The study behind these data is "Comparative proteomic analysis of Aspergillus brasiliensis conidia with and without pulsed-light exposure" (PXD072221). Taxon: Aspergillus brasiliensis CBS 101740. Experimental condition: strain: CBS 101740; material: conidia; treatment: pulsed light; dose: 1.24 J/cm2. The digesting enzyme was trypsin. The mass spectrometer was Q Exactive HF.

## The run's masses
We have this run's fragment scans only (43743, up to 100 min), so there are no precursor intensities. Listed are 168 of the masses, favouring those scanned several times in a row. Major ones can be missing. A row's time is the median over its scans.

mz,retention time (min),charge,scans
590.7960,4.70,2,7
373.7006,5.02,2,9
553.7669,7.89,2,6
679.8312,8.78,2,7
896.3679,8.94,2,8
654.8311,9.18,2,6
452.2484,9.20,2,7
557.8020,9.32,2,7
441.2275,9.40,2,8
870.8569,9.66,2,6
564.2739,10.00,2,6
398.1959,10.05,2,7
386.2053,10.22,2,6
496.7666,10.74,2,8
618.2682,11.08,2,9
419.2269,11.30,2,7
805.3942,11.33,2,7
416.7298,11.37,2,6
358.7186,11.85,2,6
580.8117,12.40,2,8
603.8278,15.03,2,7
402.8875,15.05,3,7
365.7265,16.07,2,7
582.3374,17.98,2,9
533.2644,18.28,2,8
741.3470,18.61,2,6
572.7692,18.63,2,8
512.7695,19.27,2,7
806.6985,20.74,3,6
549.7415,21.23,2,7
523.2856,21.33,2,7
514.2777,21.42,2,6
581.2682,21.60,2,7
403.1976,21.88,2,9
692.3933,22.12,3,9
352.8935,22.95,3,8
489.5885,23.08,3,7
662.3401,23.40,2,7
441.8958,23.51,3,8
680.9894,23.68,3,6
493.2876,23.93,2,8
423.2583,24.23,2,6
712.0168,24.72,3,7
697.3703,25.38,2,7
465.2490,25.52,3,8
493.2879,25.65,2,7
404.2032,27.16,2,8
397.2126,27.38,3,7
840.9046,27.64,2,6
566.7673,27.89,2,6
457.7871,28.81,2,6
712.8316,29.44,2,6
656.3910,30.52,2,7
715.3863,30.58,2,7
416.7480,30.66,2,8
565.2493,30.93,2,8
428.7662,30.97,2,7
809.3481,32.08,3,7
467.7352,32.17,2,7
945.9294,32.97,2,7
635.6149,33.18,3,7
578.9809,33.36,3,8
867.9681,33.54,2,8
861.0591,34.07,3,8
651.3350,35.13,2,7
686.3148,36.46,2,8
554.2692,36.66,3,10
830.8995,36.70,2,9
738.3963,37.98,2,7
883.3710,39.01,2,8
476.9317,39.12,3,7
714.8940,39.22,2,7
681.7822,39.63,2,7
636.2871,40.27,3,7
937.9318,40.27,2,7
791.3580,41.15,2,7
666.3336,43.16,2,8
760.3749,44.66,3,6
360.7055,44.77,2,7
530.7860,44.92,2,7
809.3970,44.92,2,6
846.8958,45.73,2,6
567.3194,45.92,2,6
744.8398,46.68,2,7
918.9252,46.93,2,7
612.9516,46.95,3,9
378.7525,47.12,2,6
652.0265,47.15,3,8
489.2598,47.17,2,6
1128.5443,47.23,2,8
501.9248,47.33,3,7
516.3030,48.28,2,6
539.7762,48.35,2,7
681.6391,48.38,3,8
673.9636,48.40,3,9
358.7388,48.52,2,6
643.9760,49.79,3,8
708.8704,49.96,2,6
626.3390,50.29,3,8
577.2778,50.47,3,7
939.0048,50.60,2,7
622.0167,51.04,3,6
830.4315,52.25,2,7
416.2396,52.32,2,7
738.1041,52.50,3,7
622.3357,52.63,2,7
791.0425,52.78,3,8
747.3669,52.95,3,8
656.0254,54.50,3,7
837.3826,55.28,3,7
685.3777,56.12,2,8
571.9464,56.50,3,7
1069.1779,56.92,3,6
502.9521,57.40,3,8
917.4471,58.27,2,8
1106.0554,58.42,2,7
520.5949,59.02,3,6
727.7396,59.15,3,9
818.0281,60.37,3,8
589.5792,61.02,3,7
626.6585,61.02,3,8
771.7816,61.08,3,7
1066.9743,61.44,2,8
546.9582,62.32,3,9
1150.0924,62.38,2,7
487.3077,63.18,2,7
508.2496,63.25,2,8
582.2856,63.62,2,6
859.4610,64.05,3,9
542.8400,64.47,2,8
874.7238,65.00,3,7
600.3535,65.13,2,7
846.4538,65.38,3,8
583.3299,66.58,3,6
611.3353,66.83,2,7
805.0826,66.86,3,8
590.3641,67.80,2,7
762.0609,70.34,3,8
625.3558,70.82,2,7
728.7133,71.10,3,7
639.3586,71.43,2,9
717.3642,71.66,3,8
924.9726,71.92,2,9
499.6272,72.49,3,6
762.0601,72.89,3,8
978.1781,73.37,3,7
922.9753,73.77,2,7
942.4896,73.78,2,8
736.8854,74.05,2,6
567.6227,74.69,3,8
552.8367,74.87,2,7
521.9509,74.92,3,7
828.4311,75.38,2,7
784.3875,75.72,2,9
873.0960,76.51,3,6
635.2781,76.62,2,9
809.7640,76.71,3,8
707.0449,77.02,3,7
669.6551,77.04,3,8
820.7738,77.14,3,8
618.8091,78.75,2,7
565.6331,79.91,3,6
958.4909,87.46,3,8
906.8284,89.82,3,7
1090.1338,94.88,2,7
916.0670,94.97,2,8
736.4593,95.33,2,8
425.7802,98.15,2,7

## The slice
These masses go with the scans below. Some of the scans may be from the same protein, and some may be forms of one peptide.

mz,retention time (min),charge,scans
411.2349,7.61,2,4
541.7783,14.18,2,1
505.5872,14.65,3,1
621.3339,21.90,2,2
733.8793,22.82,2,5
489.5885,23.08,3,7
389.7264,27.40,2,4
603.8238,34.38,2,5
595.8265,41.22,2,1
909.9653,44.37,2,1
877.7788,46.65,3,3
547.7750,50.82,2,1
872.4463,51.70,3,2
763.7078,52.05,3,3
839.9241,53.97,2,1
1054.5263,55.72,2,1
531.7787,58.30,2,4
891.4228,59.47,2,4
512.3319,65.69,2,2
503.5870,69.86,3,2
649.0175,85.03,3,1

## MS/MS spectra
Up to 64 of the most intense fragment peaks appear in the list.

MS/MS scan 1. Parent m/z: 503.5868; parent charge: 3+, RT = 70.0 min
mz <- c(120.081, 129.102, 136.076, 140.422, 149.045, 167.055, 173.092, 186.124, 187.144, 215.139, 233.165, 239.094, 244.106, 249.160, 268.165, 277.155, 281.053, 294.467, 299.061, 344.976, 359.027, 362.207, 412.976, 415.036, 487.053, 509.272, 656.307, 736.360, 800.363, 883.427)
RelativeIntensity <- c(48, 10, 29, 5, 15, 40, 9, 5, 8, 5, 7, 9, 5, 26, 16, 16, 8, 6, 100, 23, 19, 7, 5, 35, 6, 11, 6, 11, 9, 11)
Call: ATIYLFGSM(+15.99)FNTK - fairly high
Protein: LTD domain-containing protein (ASPBRDRAFT_61553, A0A1L9V2F2)
Fragment assignments:
- y_3, 362.207
- y_4, 509.272
- y_5, 656.307
- y_7, 800.363
- b_2, 173.092
- y_1-H2O, 129.102
- y_7-CH4SO, 736.360
- y_8-CH4SO, 883.427
- b_3-H2O, 268.165
- imm F, 120.081
- imm Y, 136.076

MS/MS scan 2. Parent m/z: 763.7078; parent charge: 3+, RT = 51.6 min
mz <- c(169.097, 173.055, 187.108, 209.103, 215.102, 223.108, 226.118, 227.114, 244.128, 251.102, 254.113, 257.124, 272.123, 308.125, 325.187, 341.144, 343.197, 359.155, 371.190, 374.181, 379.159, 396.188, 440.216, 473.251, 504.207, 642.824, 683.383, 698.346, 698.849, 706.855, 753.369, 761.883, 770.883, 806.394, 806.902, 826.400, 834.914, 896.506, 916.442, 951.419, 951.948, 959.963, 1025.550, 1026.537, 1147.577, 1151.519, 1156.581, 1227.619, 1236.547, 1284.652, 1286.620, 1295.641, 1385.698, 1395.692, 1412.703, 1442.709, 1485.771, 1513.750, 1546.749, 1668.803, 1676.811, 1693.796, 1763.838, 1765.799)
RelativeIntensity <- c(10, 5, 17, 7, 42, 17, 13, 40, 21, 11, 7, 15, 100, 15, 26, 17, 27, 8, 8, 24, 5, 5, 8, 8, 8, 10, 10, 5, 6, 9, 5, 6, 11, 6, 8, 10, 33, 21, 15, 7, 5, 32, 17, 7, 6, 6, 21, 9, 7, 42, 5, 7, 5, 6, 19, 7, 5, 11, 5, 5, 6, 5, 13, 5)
Call: VDGVSYGAQQGAMEGRPIVFAH - high
Protein: LTD domain-containing protein (ASPBRDRAFT_61553, A0A1L9V2F2)
Fragment assignments:
- y_2, 227.114
- y_3, 374.181
- y_4, 473.251
- y_6, 683.383
- y_8, 896.506
- y_9, 1025.550
- y_10, 1156.581
- y_11, 1227.619
- y_12, 1284.652
- y_12^2, 642.824
- y_13, 1412.703
- y_13^2, 706.855
- y_14^2, 770.883
- y_15^2, 806.394
- y_16, 1668.803
- y_16^2, 834.914
- y_17^2, 916.442
- y_18^2, 959.963
- b_2, 215.102
- b_3, 272.123
- b_4, 371.190
- y_2-H2O, 209.103
- y_13-NH3, 1395.692
- y_13-NH3^2, 698.346
- y_14-H2O^2, 761.883
- y_16-NH3^2, 826.400
- b_3-H2O, 254.113
- b_5-H2O, 440.216
- a_2, 187.108
- a_3, 244.128
- a_4, 343.197
- internal DG, 173.055
- internal SY-CO, 223.108
- internal SY, 251.102
- internal QQ, 257.124
- internal SYG, 308.125
- internal DGVS, 359.155
- internal SYGA, 379.159
- y_13-NH3^2 13C, 698.849
- y_15^2 13C, 806.902

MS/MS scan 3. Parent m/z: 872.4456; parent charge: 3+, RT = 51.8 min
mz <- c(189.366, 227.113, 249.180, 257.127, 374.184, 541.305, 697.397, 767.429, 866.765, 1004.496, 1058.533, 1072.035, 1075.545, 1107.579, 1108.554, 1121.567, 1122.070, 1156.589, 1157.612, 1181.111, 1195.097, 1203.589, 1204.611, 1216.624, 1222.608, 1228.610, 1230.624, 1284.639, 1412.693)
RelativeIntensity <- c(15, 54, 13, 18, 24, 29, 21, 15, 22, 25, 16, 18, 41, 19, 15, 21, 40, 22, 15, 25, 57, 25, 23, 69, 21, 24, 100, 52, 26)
Compared with scan 2, the neutral mass is about 326.21 Da heavier. Recurring here: that scan's y_2, y_3, y_10, y_12 and y_13. Shifted by that mass: scan 2's b_2 to 541.305 (b_5 here), b_4 to 697.397 (b_7 here).
Call: GLRVDGVSYGAQQGAMEGRPIVFAH - fairly high
Protein: LTD domain-containing protein (ASPBRDRAFT_61553, A0A1L9V2F2)
Fragment assignments:
- y_2, 227.113
- y_3, 374.184
- y_10, 1156.589
- y_12, 1284.639
- y_13, 1412.693
- b_5, 541.305
- b_7, 697.397
- b_10, 1004.496
- b_11, 1075.545
- b_12, 1203.589
- b_21^2, 1072.035
- b_22^2, 1121.567
- b_23^2, 1195.097
- b_24^2, 1230.624
- b_11-NH3, 1058.533
- prec-NH3^3, 866.765
- b_22^2 13C, 1122.070

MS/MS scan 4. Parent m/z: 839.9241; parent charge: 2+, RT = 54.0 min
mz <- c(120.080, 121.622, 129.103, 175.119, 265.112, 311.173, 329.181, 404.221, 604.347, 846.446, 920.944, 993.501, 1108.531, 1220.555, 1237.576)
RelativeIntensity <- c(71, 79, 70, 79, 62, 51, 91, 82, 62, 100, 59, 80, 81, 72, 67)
Call: LTNLEDFQNTVTQR - high
Protein: Uncharacterized protein (ASPBRDRAFT_51720, A0A1L9UWX1)
Fragment assignments:
- y_1, 175.119
- y_3, 404.221
- y_5, 604.347
- y_7, 846.446
- y_8, 993.501
- y_9, 1108.531
- y_10, 1237.576
- b_3, 329.181
- y_10-NH3, 1220.555
- b_3-H2O, 311.173
- imm F, 120.080

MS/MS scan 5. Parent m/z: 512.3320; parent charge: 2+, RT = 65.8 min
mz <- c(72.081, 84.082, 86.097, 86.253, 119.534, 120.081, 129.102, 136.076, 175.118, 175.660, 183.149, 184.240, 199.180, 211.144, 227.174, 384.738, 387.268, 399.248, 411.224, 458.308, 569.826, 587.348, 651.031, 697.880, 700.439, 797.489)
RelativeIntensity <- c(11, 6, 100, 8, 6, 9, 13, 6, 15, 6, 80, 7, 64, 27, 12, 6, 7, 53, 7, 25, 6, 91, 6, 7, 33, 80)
Call: ILPIEAIVR - high
Protein: Phosphoribosylaminoimidazole-succinocarboxamide synthase (ASPBRDRAFT_265564, A0A1L9V399)
Fragment assignments:
- y_1, 175.118
- y_3, 387.268
- y_4, 458.308
- y_5, 587.348
- y_6, 700.439
- y_7, 797.489
- y_7^2, 399.248
- b_2, 227.174
- a_2, 199.180
- internal LP-CO, 183.149
- internal LP, 211.144
- internal PIEA, 411.224
- imm V, 72.081
- imm L/I, 86.097

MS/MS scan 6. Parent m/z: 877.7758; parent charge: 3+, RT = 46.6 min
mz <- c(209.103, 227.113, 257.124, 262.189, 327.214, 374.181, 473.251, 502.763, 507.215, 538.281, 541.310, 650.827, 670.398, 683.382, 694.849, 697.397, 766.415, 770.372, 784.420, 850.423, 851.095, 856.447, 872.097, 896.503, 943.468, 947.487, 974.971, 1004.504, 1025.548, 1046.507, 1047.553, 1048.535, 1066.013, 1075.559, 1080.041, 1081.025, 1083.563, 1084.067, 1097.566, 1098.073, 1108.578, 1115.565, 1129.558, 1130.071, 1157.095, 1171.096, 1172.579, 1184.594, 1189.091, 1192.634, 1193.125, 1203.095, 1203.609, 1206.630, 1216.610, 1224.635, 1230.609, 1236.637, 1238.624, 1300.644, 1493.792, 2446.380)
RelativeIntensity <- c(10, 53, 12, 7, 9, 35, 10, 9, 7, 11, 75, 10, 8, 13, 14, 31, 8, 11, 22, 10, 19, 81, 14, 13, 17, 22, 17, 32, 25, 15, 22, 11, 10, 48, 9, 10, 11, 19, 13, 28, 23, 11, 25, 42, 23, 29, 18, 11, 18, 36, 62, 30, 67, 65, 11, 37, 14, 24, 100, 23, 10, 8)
Relative to scan 3, this peptide measures about 15.99 Da heavier. The peaks in common include that scan's b_5, b_7, b_10, b_11, b_12, y_2 and y_3. Shifted by that mass, divided by the ion's charge: scan 3's b_21^2 to 1080.041, b_22^2 to 1129.558, b_23^2 to 1203.095, b_24^2 to 1238.624, y_10 to 1172.579.
Call: GLRVDGVSYGAQQGAM(+15.99)EGRPIVFAH - high
Protein: LTD domain-containing protein (ASPBRDRAFT_61553, A0A1L9V2F2)
Fragment assignments:
- y_2, 227.113
- y_3, 374.181
- y_4, 473.251
- y_6, 683.382
- y_8, 896.503
- y_9, 1025.548
- y_10, 1172.579
- y_12, 1300.644
- y_12^2, 650.827
- b_3, 327.214
- b_5, 541.310
- b_7, 697.397
- b_8, 784.420
- b_9, 947.487
- b_10, 1004.504
- b_10^2, 502.763
- b_11, 1075.559
- b_11^2, 538.281
- b_12, 1203.609
- b_14^2, 694.849
- b_19^2, 974.971
- b_21^2, 1080.041
- b_22^2, 1129.558
- b_23^2, 1203.095
- b_24^2, 1238.624
- y_2-H2O, 209.103
- y_12-CH4SO, 1236.637
- y_14-NH3^2, 770.372
- b_8-H2O, 766.415
- a_11, 1047.553
- prec-NH3^3, 872.097
- internal QQ, 257.124

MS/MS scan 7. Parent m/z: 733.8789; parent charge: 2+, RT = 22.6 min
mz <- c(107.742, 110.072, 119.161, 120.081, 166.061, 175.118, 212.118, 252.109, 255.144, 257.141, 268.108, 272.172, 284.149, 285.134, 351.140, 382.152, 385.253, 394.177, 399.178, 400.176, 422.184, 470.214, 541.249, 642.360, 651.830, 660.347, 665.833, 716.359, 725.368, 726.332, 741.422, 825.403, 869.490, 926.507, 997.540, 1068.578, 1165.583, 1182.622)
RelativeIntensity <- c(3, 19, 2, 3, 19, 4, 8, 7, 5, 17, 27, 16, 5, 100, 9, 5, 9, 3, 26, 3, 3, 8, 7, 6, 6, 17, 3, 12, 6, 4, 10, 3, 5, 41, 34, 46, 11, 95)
Call: FHNAAGQVQELPR - high
Protein: LTD domain-containing protein (ASPBRDRAFT_61553, A0A1L9V2F2)
Fragment assignments:
- y_1, 175.118
- y_2, 272.172
- y_3, 385.253
- y_5, 642.360
- y_6, 741.422
- y_7, 869.490
- y_8, 926.507
- y_9, 997.540
- y_10, 1068.578
- y_11, 1182.622
- y_12^2, 660.347
- b_2, 285.134
- b_3, 399.178
- b_4, 470.214
- b_5, 541.249
- b_7, 726.332
- b_8, 825.403
- y_2-NH3, 255.144
- y_11-NH3, 1165.583
- y_12-NH3^2, 651.830
- b_3-NH3, 382.152
- a_2, 257.141
- prec-NH3^2, 725.368
- internal HN, 252.109
- imm H, 110.072
- imm F, 120.081

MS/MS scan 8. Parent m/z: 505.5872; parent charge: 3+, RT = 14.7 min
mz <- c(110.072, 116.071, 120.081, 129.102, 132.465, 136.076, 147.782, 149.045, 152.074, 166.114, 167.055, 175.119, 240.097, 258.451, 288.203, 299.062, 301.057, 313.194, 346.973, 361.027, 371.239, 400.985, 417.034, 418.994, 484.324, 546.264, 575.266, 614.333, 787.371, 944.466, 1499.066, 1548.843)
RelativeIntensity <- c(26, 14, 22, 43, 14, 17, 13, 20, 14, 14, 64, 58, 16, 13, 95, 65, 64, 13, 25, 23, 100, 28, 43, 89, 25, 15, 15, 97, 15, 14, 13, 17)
Call: QQEGKSEDEIPVR - fairly high
Protein: K Homology domain-containing protein (ASPBRDRAFT_249788, A0A1L9V1Q4)
Fragment assignments:
- y_1, 175.119
- y_3, 371.239
- y_4, 484.324
- y_8, 944.466
- b_2-NH3, 240.097

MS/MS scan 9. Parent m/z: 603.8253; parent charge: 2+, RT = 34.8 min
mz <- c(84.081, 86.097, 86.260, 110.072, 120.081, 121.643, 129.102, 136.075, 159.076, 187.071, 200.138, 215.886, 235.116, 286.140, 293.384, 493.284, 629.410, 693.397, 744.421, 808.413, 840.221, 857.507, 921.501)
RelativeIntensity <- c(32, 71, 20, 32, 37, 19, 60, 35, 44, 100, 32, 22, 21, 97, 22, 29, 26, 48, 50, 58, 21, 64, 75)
Call: DAVLDSLAM(+15.99)KK - high
Protein: LTD domain-containing protein (ASPBRDRAFT_61553, A0A1L9V2F2)
Fragment assignments:
- y_4, 493.284
- y_6, 693.397
- y_7, 808.413
- y_8, 921.501
- b_2, 187.071
- b_3, 286.140
- y_1-H2O, 129.102
- y_7-CH4SO, 744.421
- y_8-CH4SO, 857.507
- a_2, 159.076
- imm K-NH3, 84.081
- imm L/I, 86.097

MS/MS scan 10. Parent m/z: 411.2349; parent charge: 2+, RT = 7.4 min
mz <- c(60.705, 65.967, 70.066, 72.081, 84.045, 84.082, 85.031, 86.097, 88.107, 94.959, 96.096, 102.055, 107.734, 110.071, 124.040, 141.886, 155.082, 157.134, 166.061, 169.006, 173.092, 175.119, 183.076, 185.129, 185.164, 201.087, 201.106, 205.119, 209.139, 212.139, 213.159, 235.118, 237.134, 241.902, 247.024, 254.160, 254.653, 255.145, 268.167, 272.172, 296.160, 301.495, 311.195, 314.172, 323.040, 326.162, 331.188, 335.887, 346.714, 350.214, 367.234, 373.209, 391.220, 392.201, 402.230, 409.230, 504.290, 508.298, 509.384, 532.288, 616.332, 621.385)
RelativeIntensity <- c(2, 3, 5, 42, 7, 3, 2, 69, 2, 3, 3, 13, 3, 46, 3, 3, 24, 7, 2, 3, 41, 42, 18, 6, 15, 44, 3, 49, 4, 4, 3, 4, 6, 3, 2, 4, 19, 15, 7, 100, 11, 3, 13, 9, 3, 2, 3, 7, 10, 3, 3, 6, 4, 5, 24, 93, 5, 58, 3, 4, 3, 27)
Call: EALVHPR - high
Protein: LTD domain-containing protein (ASPBRDRAFT_61553, A0A1L9V2F2)
Fragment assignments:
- y_1, 175.119
- y_2, 272.172
- y_3, 409.230
- y_4, 508.298
- y_4^2, 254.653
- y_5, 621.385
- y_5^2, 311.195
- y_6^2, 346.714
- b_2, 201.087
- b_3, 314.172
- y_2-H2O, 254.160
- y_2-NH3, 255.145
- y_3-H2O, 391.220
- y_3-NH3, 392.201
- b_2-H2O, 183.076
- b_3-H2O, 296.160
- b_5-H2O, 532.288
- a_1, 102.055
- a_2, 173.092
- prec-H2O^2, 402.230
- internal AL-CO, 157.134
- internal AL, 185.129
- internal LV-CO, 185.164
- internal VH-CO, 209.139
- internal LV, 213.159
- internal HP, 235.118
- internal VH, 237.134
- imm P, 70.066
- imm V, 72.081
- imm E-H2O, 84.045
- imm L/I, 86.097
- imm H, 110.071

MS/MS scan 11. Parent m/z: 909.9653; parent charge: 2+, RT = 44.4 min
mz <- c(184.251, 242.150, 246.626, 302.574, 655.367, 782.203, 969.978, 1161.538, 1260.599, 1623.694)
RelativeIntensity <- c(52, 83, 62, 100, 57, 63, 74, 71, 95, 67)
Call: LQAFVVEQEKDDLER - low
Protein: K Homology domain-containing protein (ASPBRDRAFT_249788, A0A1L9V1Q4), if the peptide is right
Fragment assignments:
- y_9, 1161.538
- y_10, 1260.599
- b_2, 242.150

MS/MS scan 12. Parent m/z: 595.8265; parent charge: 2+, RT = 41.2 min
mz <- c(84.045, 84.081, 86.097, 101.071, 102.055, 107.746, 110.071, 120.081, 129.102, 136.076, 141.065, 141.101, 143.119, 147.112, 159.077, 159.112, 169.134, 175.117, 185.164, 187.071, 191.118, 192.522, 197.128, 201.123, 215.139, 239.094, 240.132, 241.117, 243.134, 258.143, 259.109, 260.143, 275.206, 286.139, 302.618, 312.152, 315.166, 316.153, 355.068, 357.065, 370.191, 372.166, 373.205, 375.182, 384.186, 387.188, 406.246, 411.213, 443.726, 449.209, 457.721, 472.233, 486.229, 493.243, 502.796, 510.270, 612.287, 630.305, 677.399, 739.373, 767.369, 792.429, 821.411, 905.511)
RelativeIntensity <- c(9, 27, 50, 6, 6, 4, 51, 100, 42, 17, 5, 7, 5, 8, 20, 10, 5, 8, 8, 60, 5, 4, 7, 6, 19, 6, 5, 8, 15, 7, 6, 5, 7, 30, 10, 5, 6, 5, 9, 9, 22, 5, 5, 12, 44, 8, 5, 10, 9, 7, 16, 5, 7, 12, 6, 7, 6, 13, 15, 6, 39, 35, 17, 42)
Against scan 9, the neutral mass is about 16.00 Da lighter. Shared peaks include that scan's b_2 and b_3. Moved by the same mass: scan 9's y_6 to 677.399, y_7 to 792.429, y_8 to 905.511.
Call: DAVLDSLAMKK - high
Protein: LTD domain-containing protein (ASPBRDRAFT_61553, A0A1L9V2F2)
Fragment assignments:
- y_1, 147.112
- y_2, 275.206
- y_3, 406.246
- y_6, 677.399
- y_7, 792.429
- y_8, 905.511
- y_9^2, 502.796
- b_2, 187.071
- b_3, 286.139
- y_1-H2O, 129.102
- a_2, 159.077
- a_3, 258.143
- internal DSLA, 387.188
- imm K-NH3, 84.081
- imm L/I, 86.097

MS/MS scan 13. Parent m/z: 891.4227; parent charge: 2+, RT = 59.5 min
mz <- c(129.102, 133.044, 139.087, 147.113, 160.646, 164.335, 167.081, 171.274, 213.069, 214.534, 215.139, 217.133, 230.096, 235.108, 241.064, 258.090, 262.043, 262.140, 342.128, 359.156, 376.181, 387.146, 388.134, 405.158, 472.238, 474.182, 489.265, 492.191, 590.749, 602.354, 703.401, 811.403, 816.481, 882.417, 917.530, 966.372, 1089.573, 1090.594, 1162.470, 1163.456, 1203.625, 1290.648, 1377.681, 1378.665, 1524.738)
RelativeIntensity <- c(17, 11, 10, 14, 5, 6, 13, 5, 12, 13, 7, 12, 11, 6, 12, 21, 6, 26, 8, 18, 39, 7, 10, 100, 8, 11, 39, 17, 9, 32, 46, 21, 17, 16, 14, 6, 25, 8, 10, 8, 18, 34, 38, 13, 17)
Call: C(+57.02)PFSSNGDTITLLNDK - high
Protein: LTD domain-containing protein (ASPBRDRAFT_61553, A0A1L9V2F2)
Fragment assignments:
- y_1, 147.113
- y_2, 262.140
- y_3, 376.181
- y_4, 489.265
- y_5, 602.354
- y_6, 703.401
- y_7, 816.481
- y_8, 917.530
- y_10, 1089.573
- y_11, 1203.625
- y_12, 1290.648
- y_13, 1377.681
- y_14, 1524.738
- y_15^2, 811.403
- b_2, 258.090
- b_3, 405.158
- b_4, 492.191
- b_9, 966.372
- y_1-H2O, 129.102
- y_3-NH3, 359.156
- y_4-NH3, 472.238
- b_3-H2O, 387.146
- b_4-H2O, 474.182
- b_11-H2O, 1162.470
- b_11-NH3, 1163.456
- a_1, 133.044
- a_2, 230.096
- prec-H2O^2, 882.417
- internal TI, 215.139
- internal FS, 235.108

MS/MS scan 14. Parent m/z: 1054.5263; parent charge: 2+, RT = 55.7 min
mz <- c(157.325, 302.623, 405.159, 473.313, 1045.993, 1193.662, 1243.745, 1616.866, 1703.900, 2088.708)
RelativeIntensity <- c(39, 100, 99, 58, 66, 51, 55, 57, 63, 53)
Against scan 13, the neutral mass is about 326.21 Da heavier. Shared peaks include that scan's b_3. Moved by the same mass: scan 13's y_1 to 473.313 (y_4 here), y_8 to 1243.745 (y_11 here), y_12 to 1616.866 (y_15 here), y_13 to 1703.900 (y_16 here).
Call: C(+57.02)PFSSNGDTITLLNDKGLR - low
Protein: LTD domain-containing protein (ASPBRDRAFT_61553, A0A1L9V2F2), if the peptide is right
Fragment assignments:
- y_4, 473.313
- y_11, 1243.745
- y_15, 1616.866
- y_16, 1703.900
- b_3, 405.159

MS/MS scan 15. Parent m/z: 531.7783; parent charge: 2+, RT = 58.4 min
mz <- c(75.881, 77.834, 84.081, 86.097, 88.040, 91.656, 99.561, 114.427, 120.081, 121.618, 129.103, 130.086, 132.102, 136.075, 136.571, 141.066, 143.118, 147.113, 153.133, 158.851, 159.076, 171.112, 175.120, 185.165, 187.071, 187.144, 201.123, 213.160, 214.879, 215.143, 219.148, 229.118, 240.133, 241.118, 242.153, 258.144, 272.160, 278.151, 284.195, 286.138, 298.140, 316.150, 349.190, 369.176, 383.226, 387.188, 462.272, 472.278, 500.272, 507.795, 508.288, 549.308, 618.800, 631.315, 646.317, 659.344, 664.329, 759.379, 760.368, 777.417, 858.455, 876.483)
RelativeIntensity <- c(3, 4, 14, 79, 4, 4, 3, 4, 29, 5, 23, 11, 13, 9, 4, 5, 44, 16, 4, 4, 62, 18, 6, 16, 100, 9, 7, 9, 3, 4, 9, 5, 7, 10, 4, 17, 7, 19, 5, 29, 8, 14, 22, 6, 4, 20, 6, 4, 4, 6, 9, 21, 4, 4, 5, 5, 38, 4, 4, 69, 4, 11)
Compared with scan 12, this peptide measures about 128.10 Da lighter. Recurring here: that scan's b_2, b_3 and y_1. Moved by the same mass: that scan's y_3 to 278.151 (y_2 here), y_6 to 549.308 (y_5 here), y_7 to 664.329 (y_6 here), y_8 to 777.417 (y_7 here).
Call: DAVLDSLAMK - high
Protein: LTD domain-containing protein (ASPBRDRAFT_61553, A0A1L9V2F2)
Fragment assignments:
- y_1, 147.113
- y_2, 278.151
- y_3, 349.190
- y_4, 462.272
- y_5, 549.308
- y_6, 664.329
- y_7, 777.417
- y_8, 876.483
- b_2, 187.071
- b_3, 286.138
- y_1-H2O, 129.103
- y_1-NH3, 130.086
- y_6-H2O, 646.317
- a_1, 88.040
- a_2, 159.076
- a_3, 258.144
- internal AV-CO, 143.118
- internal AV, 171.112
- internal VL-CO, 185.165
- internal SL, 201.123
- internal VL, 213.160
- internal LD, 229.118
- internal SLA, 272.160
- internal AVL, 284.195
- internal LDS-H2O, 298.140
- internal LDS, 316.150
- internal DSLA, 387.188
- imm K-NH3, 84.081
- imm L/I, 86.097

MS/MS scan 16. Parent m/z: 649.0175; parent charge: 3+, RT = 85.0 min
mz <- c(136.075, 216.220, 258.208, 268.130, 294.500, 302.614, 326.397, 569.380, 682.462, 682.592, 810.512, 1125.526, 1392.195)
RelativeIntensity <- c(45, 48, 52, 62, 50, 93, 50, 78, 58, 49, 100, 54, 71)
Call: (+42.01)-ATAYTQTDLQGALPLIAR - low
Protein: Phosphoribosylaminoimidazole-succinocarboxamide synthase (ASPBRDRAFT_265564, A0A1L9V399), if the peptide is right
Fragment assignments:
- y_5, 569.380
- y_6, 682.462
- y_8, 810.512
- b_3-H2O, 268.130
- imm Y, 136.075

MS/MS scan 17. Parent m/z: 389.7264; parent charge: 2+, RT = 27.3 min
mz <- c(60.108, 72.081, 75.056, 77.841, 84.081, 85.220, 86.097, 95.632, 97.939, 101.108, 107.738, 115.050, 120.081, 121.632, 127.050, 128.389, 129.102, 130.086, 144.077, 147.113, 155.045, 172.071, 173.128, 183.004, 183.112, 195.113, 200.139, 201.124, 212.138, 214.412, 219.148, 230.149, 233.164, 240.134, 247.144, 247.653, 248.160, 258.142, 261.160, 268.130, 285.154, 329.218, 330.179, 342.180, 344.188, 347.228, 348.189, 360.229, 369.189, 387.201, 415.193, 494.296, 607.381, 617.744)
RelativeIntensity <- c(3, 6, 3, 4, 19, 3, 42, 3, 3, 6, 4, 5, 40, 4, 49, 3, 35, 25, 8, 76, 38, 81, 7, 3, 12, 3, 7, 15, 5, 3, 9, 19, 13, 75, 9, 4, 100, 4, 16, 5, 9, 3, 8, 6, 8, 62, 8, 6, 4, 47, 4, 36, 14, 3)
Call: GNLFVTK - high
Protein: LTD domain-containing protein (ASPBRDRAFT_61553, A0A1L9V2F2)
Fragment assignments:
- y_1, 147.113
- y_2, 248.160
- y_3, 347.228
- y_4, 494.296
- y_4^2, 247.653
- y_5, 607.381
- b_2, 172.071
- b_3, 285.154
- y_1-H2O, 129.102
- y_1-NH3, 130.086
- y_2-H2O, 230.149
- y_3-H2O, 329.218
- b_2-NH3, 155.045
- b_3-NH3, 268.130
- b_4-NH3, 415.193
- a_2, 144.077
- internal VT-CO, 173.128
- internal VT-H2O, 183.112
- internal VT, 201.124
- internal FV-CO, 219.148
- internal LF-CO, 233.164
- internal FV, 247.144
- internal LF, 261.160
- internal FVT-H2O, 330.179
- internal FVT, 348.189
- internal LFV, 360.229
- imm V, 72.081
- imm K-NH3, 84.081
- imm L/I, 86.097
- imm K, 101.108
- imm F, 120.081

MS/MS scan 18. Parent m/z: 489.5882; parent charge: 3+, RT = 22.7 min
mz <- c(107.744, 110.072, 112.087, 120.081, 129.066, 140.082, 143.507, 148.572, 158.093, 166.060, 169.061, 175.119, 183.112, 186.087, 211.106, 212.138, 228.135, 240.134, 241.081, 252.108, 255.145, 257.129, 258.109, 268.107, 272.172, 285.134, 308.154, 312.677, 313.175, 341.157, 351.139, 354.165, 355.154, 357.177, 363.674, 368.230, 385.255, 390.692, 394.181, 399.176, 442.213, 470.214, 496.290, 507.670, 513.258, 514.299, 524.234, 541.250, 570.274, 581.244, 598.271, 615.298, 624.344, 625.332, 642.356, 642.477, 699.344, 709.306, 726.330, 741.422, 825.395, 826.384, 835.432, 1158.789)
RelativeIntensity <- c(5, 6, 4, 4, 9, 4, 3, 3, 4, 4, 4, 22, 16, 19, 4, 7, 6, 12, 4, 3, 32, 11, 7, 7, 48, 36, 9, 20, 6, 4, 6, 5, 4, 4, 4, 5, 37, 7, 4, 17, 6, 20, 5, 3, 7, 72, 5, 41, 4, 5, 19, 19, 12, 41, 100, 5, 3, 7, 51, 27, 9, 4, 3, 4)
The same neutral mass as scan 7, in a different charge state and at about the same time. The peaks in common include scan 7's b_5, b_7, b_8, y_1, y_2, y_3, y_5 and y_6.
Call: FHNAAGQVQELPR - high
Protein: LTD domain-containing protein (ASPBRDRAFT_61553, A0A1L9V2F2)
Fragment assignments:
- y_1, 175.119
- y_2, 272.172
- y_3, 385.255
- y_4, 514.299
- y_5, 642.356
- y_6, 741.422
- b_2, 285.134
- b_3, 399.176
- b_4, 470.214
- b_5, 541.250
- b_6, 598.271
- b_7, 726.330
- b_8, 825.395
- y_1-NH3, 158.093
- y_2-NH3, 255.145
- y_3-NH3, 368.230
- y_4-H2O, 496.290
- y_5-H2O, 624.344
- y_5-NH3, 625.332
- y_5-H2O^2, 312.677
- b_6-NH3, 581.244
- b_7-NH3, 709.306
- b_7-NH3^2, 355.154
- a_5, 513.258
- a_6, 570.274
- internal AG, 129.066
- internal NA, 186.087
- internal QV, 228.135
- internal HN, 252.108
- internal QE, 258.109
- internal VQE, 357.177
- internal HNAA, 394.181
- imm H, 110.072
- imm R-NH3, 112.087
- imm F, 120.081

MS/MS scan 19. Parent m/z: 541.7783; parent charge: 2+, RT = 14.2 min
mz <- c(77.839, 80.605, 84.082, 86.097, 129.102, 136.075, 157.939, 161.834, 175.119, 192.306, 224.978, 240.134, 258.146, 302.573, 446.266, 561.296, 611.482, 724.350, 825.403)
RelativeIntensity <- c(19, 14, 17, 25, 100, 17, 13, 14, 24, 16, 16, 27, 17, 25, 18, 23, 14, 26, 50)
Call: EKTYDLTGR - high
Protein: Ceramide-binding protein SVF1 (ASPBRDRAFT_56258, A0A1L9UFS8)
Fragment assignments:
- y_1, 175.119
- y_4, 446.266
- y_5, 561.296
- y_6, 724.350
- y_7, 825.403
- b_2, 258.146
- b_2-H2O, 240.134
- imm K-NH3, 84.082
- imm L/I, 86.097
- imm Y, 136.075

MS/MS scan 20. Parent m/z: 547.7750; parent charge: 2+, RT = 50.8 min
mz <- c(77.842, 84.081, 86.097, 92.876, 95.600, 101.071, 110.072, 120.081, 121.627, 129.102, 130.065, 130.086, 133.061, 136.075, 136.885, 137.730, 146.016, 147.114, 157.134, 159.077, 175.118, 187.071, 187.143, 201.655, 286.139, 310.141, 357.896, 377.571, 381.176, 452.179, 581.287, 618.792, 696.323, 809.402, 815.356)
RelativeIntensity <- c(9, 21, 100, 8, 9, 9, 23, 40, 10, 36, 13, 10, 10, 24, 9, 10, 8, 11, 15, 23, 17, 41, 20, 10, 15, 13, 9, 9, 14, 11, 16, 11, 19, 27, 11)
Against scan 15, this peptide measures about 31.99 Da heavier. Recurring here: scan 15's b_2, b_3 and y_1. Moved by the same mass: that scan's y_2 to 310.141, y_3 to 381.176, y_5 to 581.287, y_6 to 696.323, y_7 to 809.402.
Call: DAVLDSLAM(+31.99)K - fairly high
Protein: LTD domain-containing protein (ASPBRDRAFT_61553, A0A1L9V2F2)
Fragment assignments:
- y_1, 147.114
- y_2, 310.141
- y_3, 381.176
- y_5, 581.287
- y_6, 696.323
- y_7, 809.402
- b_2, 187.071
- b_3, 286.139
- y_1-H2O, 129.102
- y_1-NH3, 130.086
- a_2, 159.077
- imm K-NH3, 84.081
- imm L/I, 86.097

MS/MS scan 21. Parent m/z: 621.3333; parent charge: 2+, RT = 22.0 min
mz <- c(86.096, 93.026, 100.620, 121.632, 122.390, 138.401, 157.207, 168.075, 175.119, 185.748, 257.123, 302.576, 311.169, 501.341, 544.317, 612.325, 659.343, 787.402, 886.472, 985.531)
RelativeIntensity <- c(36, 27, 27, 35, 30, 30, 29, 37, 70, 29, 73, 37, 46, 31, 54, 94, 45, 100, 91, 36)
Call: QGAVVQDIQQR - high
Protein: K Homology domain-containing protein (ASPBRDRAFT_249788, A0A1L9V1Q4)
Fragment assignments:
- y_1, 175.119
- y_4, 544.317
- y_5, 659.343
- y_6, 787.402
- y_7, 886.472
- y_8, 985.531
- b_3, 257.123
- b_2-H2O, 168.075
- prec-H2O^2, 612.325
- imm L/I, 86.096

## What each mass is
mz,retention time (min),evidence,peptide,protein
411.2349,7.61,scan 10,EALVHPR,LTD domain-containing protein (A0A1L9V2F2)
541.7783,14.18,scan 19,EKTYDLTGR,Ceramide-binding protein SVF1 (A0A1L9UFS8)
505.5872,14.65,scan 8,QQEGKSEDEIPVR,K Homology domain-containing protein (A0A1L9V1Q4)
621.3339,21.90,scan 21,QGAVVQDIQQR,K Homology domain-containing protein (A0A1L9V1Q4)
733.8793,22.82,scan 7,FHNAAGQVQELPR,LTD domain-containing protein (A0A1L9V2F2)
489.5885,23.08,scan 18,FHNAAGQVQELPR,LTD domain-containing protein (A0A1L9V2F2)
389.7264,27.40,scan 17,GNLFVTK,LTD domain-containing protein (A0A1L9V2F2)
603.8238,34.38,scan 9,DAVLDSLAM(+15.99)KK,LTD domain-containing protein (A0A1L9V2F2)
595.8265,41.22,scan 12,DAVLDSLAMKK,LTD domain-containing protein (A0A1L9V2F2)
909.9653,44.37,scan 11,LQAFVVEQEKDDLER (uncertain),"K Homology domain-containing protein (A0A1L9V1Q4), if the peptide is right"
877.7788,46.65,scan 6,GLRVDGVSYGAQQGAM(+15.99)EGRPIVFAH,LTD domain-containing protein (A0A1L9V2F2)
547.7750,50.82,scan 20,DAVLDSLAM(+31.99)K,LTD domain-containing protein (A0A1L9V2F2)
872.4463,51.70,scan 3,GLRVDGVSYGAQQGAMEGRPIVFAH,LTD domain-containing protein (A0A1L9V2F2)
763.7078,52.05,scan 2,VDGVSYGAQQGAMEGRPIVFAH,LTD domain-containing protein (A0A1L9V2F2)
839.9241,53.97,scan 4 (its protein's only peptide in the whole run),LTNLEDFQNTVTQR,Uncharacterized protein (A0A1L9UWX1) (rests on one peptide)
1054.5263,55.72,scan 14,C(+57.02)PFSSNGDTITLLNDKGLR (uncertain),"LTD domain-containing protein (A0A1L9V2F2), if the peptide is right"
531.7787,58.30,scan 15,DAVLDSLAMK,LTD domain-containing protein (A0A1L9V2F2)
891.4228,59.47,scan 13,C(+57.02)PFSSNGDTITLLNDK,LTD domain-containing protein (A0A1L9V2F2)
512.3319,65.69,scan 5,ILPIEAIVR,Phosphoribosylaminoimidazole-succinocarboxamide synthase (A0A1L9V399)
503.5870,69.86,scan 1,ATIYLFGSM(+15.99)FNTK,LTD domain-containing protein (A0A1L9V2F2)
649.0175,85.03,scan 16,(+42.01)-ATAYTQTDLQGALPLIAR (uncertain),"Phosphoribosylaminoimidazole-succinocarboxamide synthase (A0A1L9V399), if the peptide is right"

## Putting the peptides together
- Scans 1, 2, 3, 6, 7, 9, 10, 12, 13, 15, 17, 18 and 20: 9 peptides of LTD domain-containing protein (ASPBRDRAFT_61553, A0A1L9V2F2). These scans cover residues 128-134, 166-178, 260-266, 293-316 and 322-362 of its 362 residues. Scan 14 may belong here too.
- Scans 8 and 21: 2 peptides of K Homology domain-containing protein (ASPBRDRAFT_249788, A0A1L9V1Q4). These scans cover residues 237-247 and 662-674 of its 1311 residues. Scan 11 may belong here too.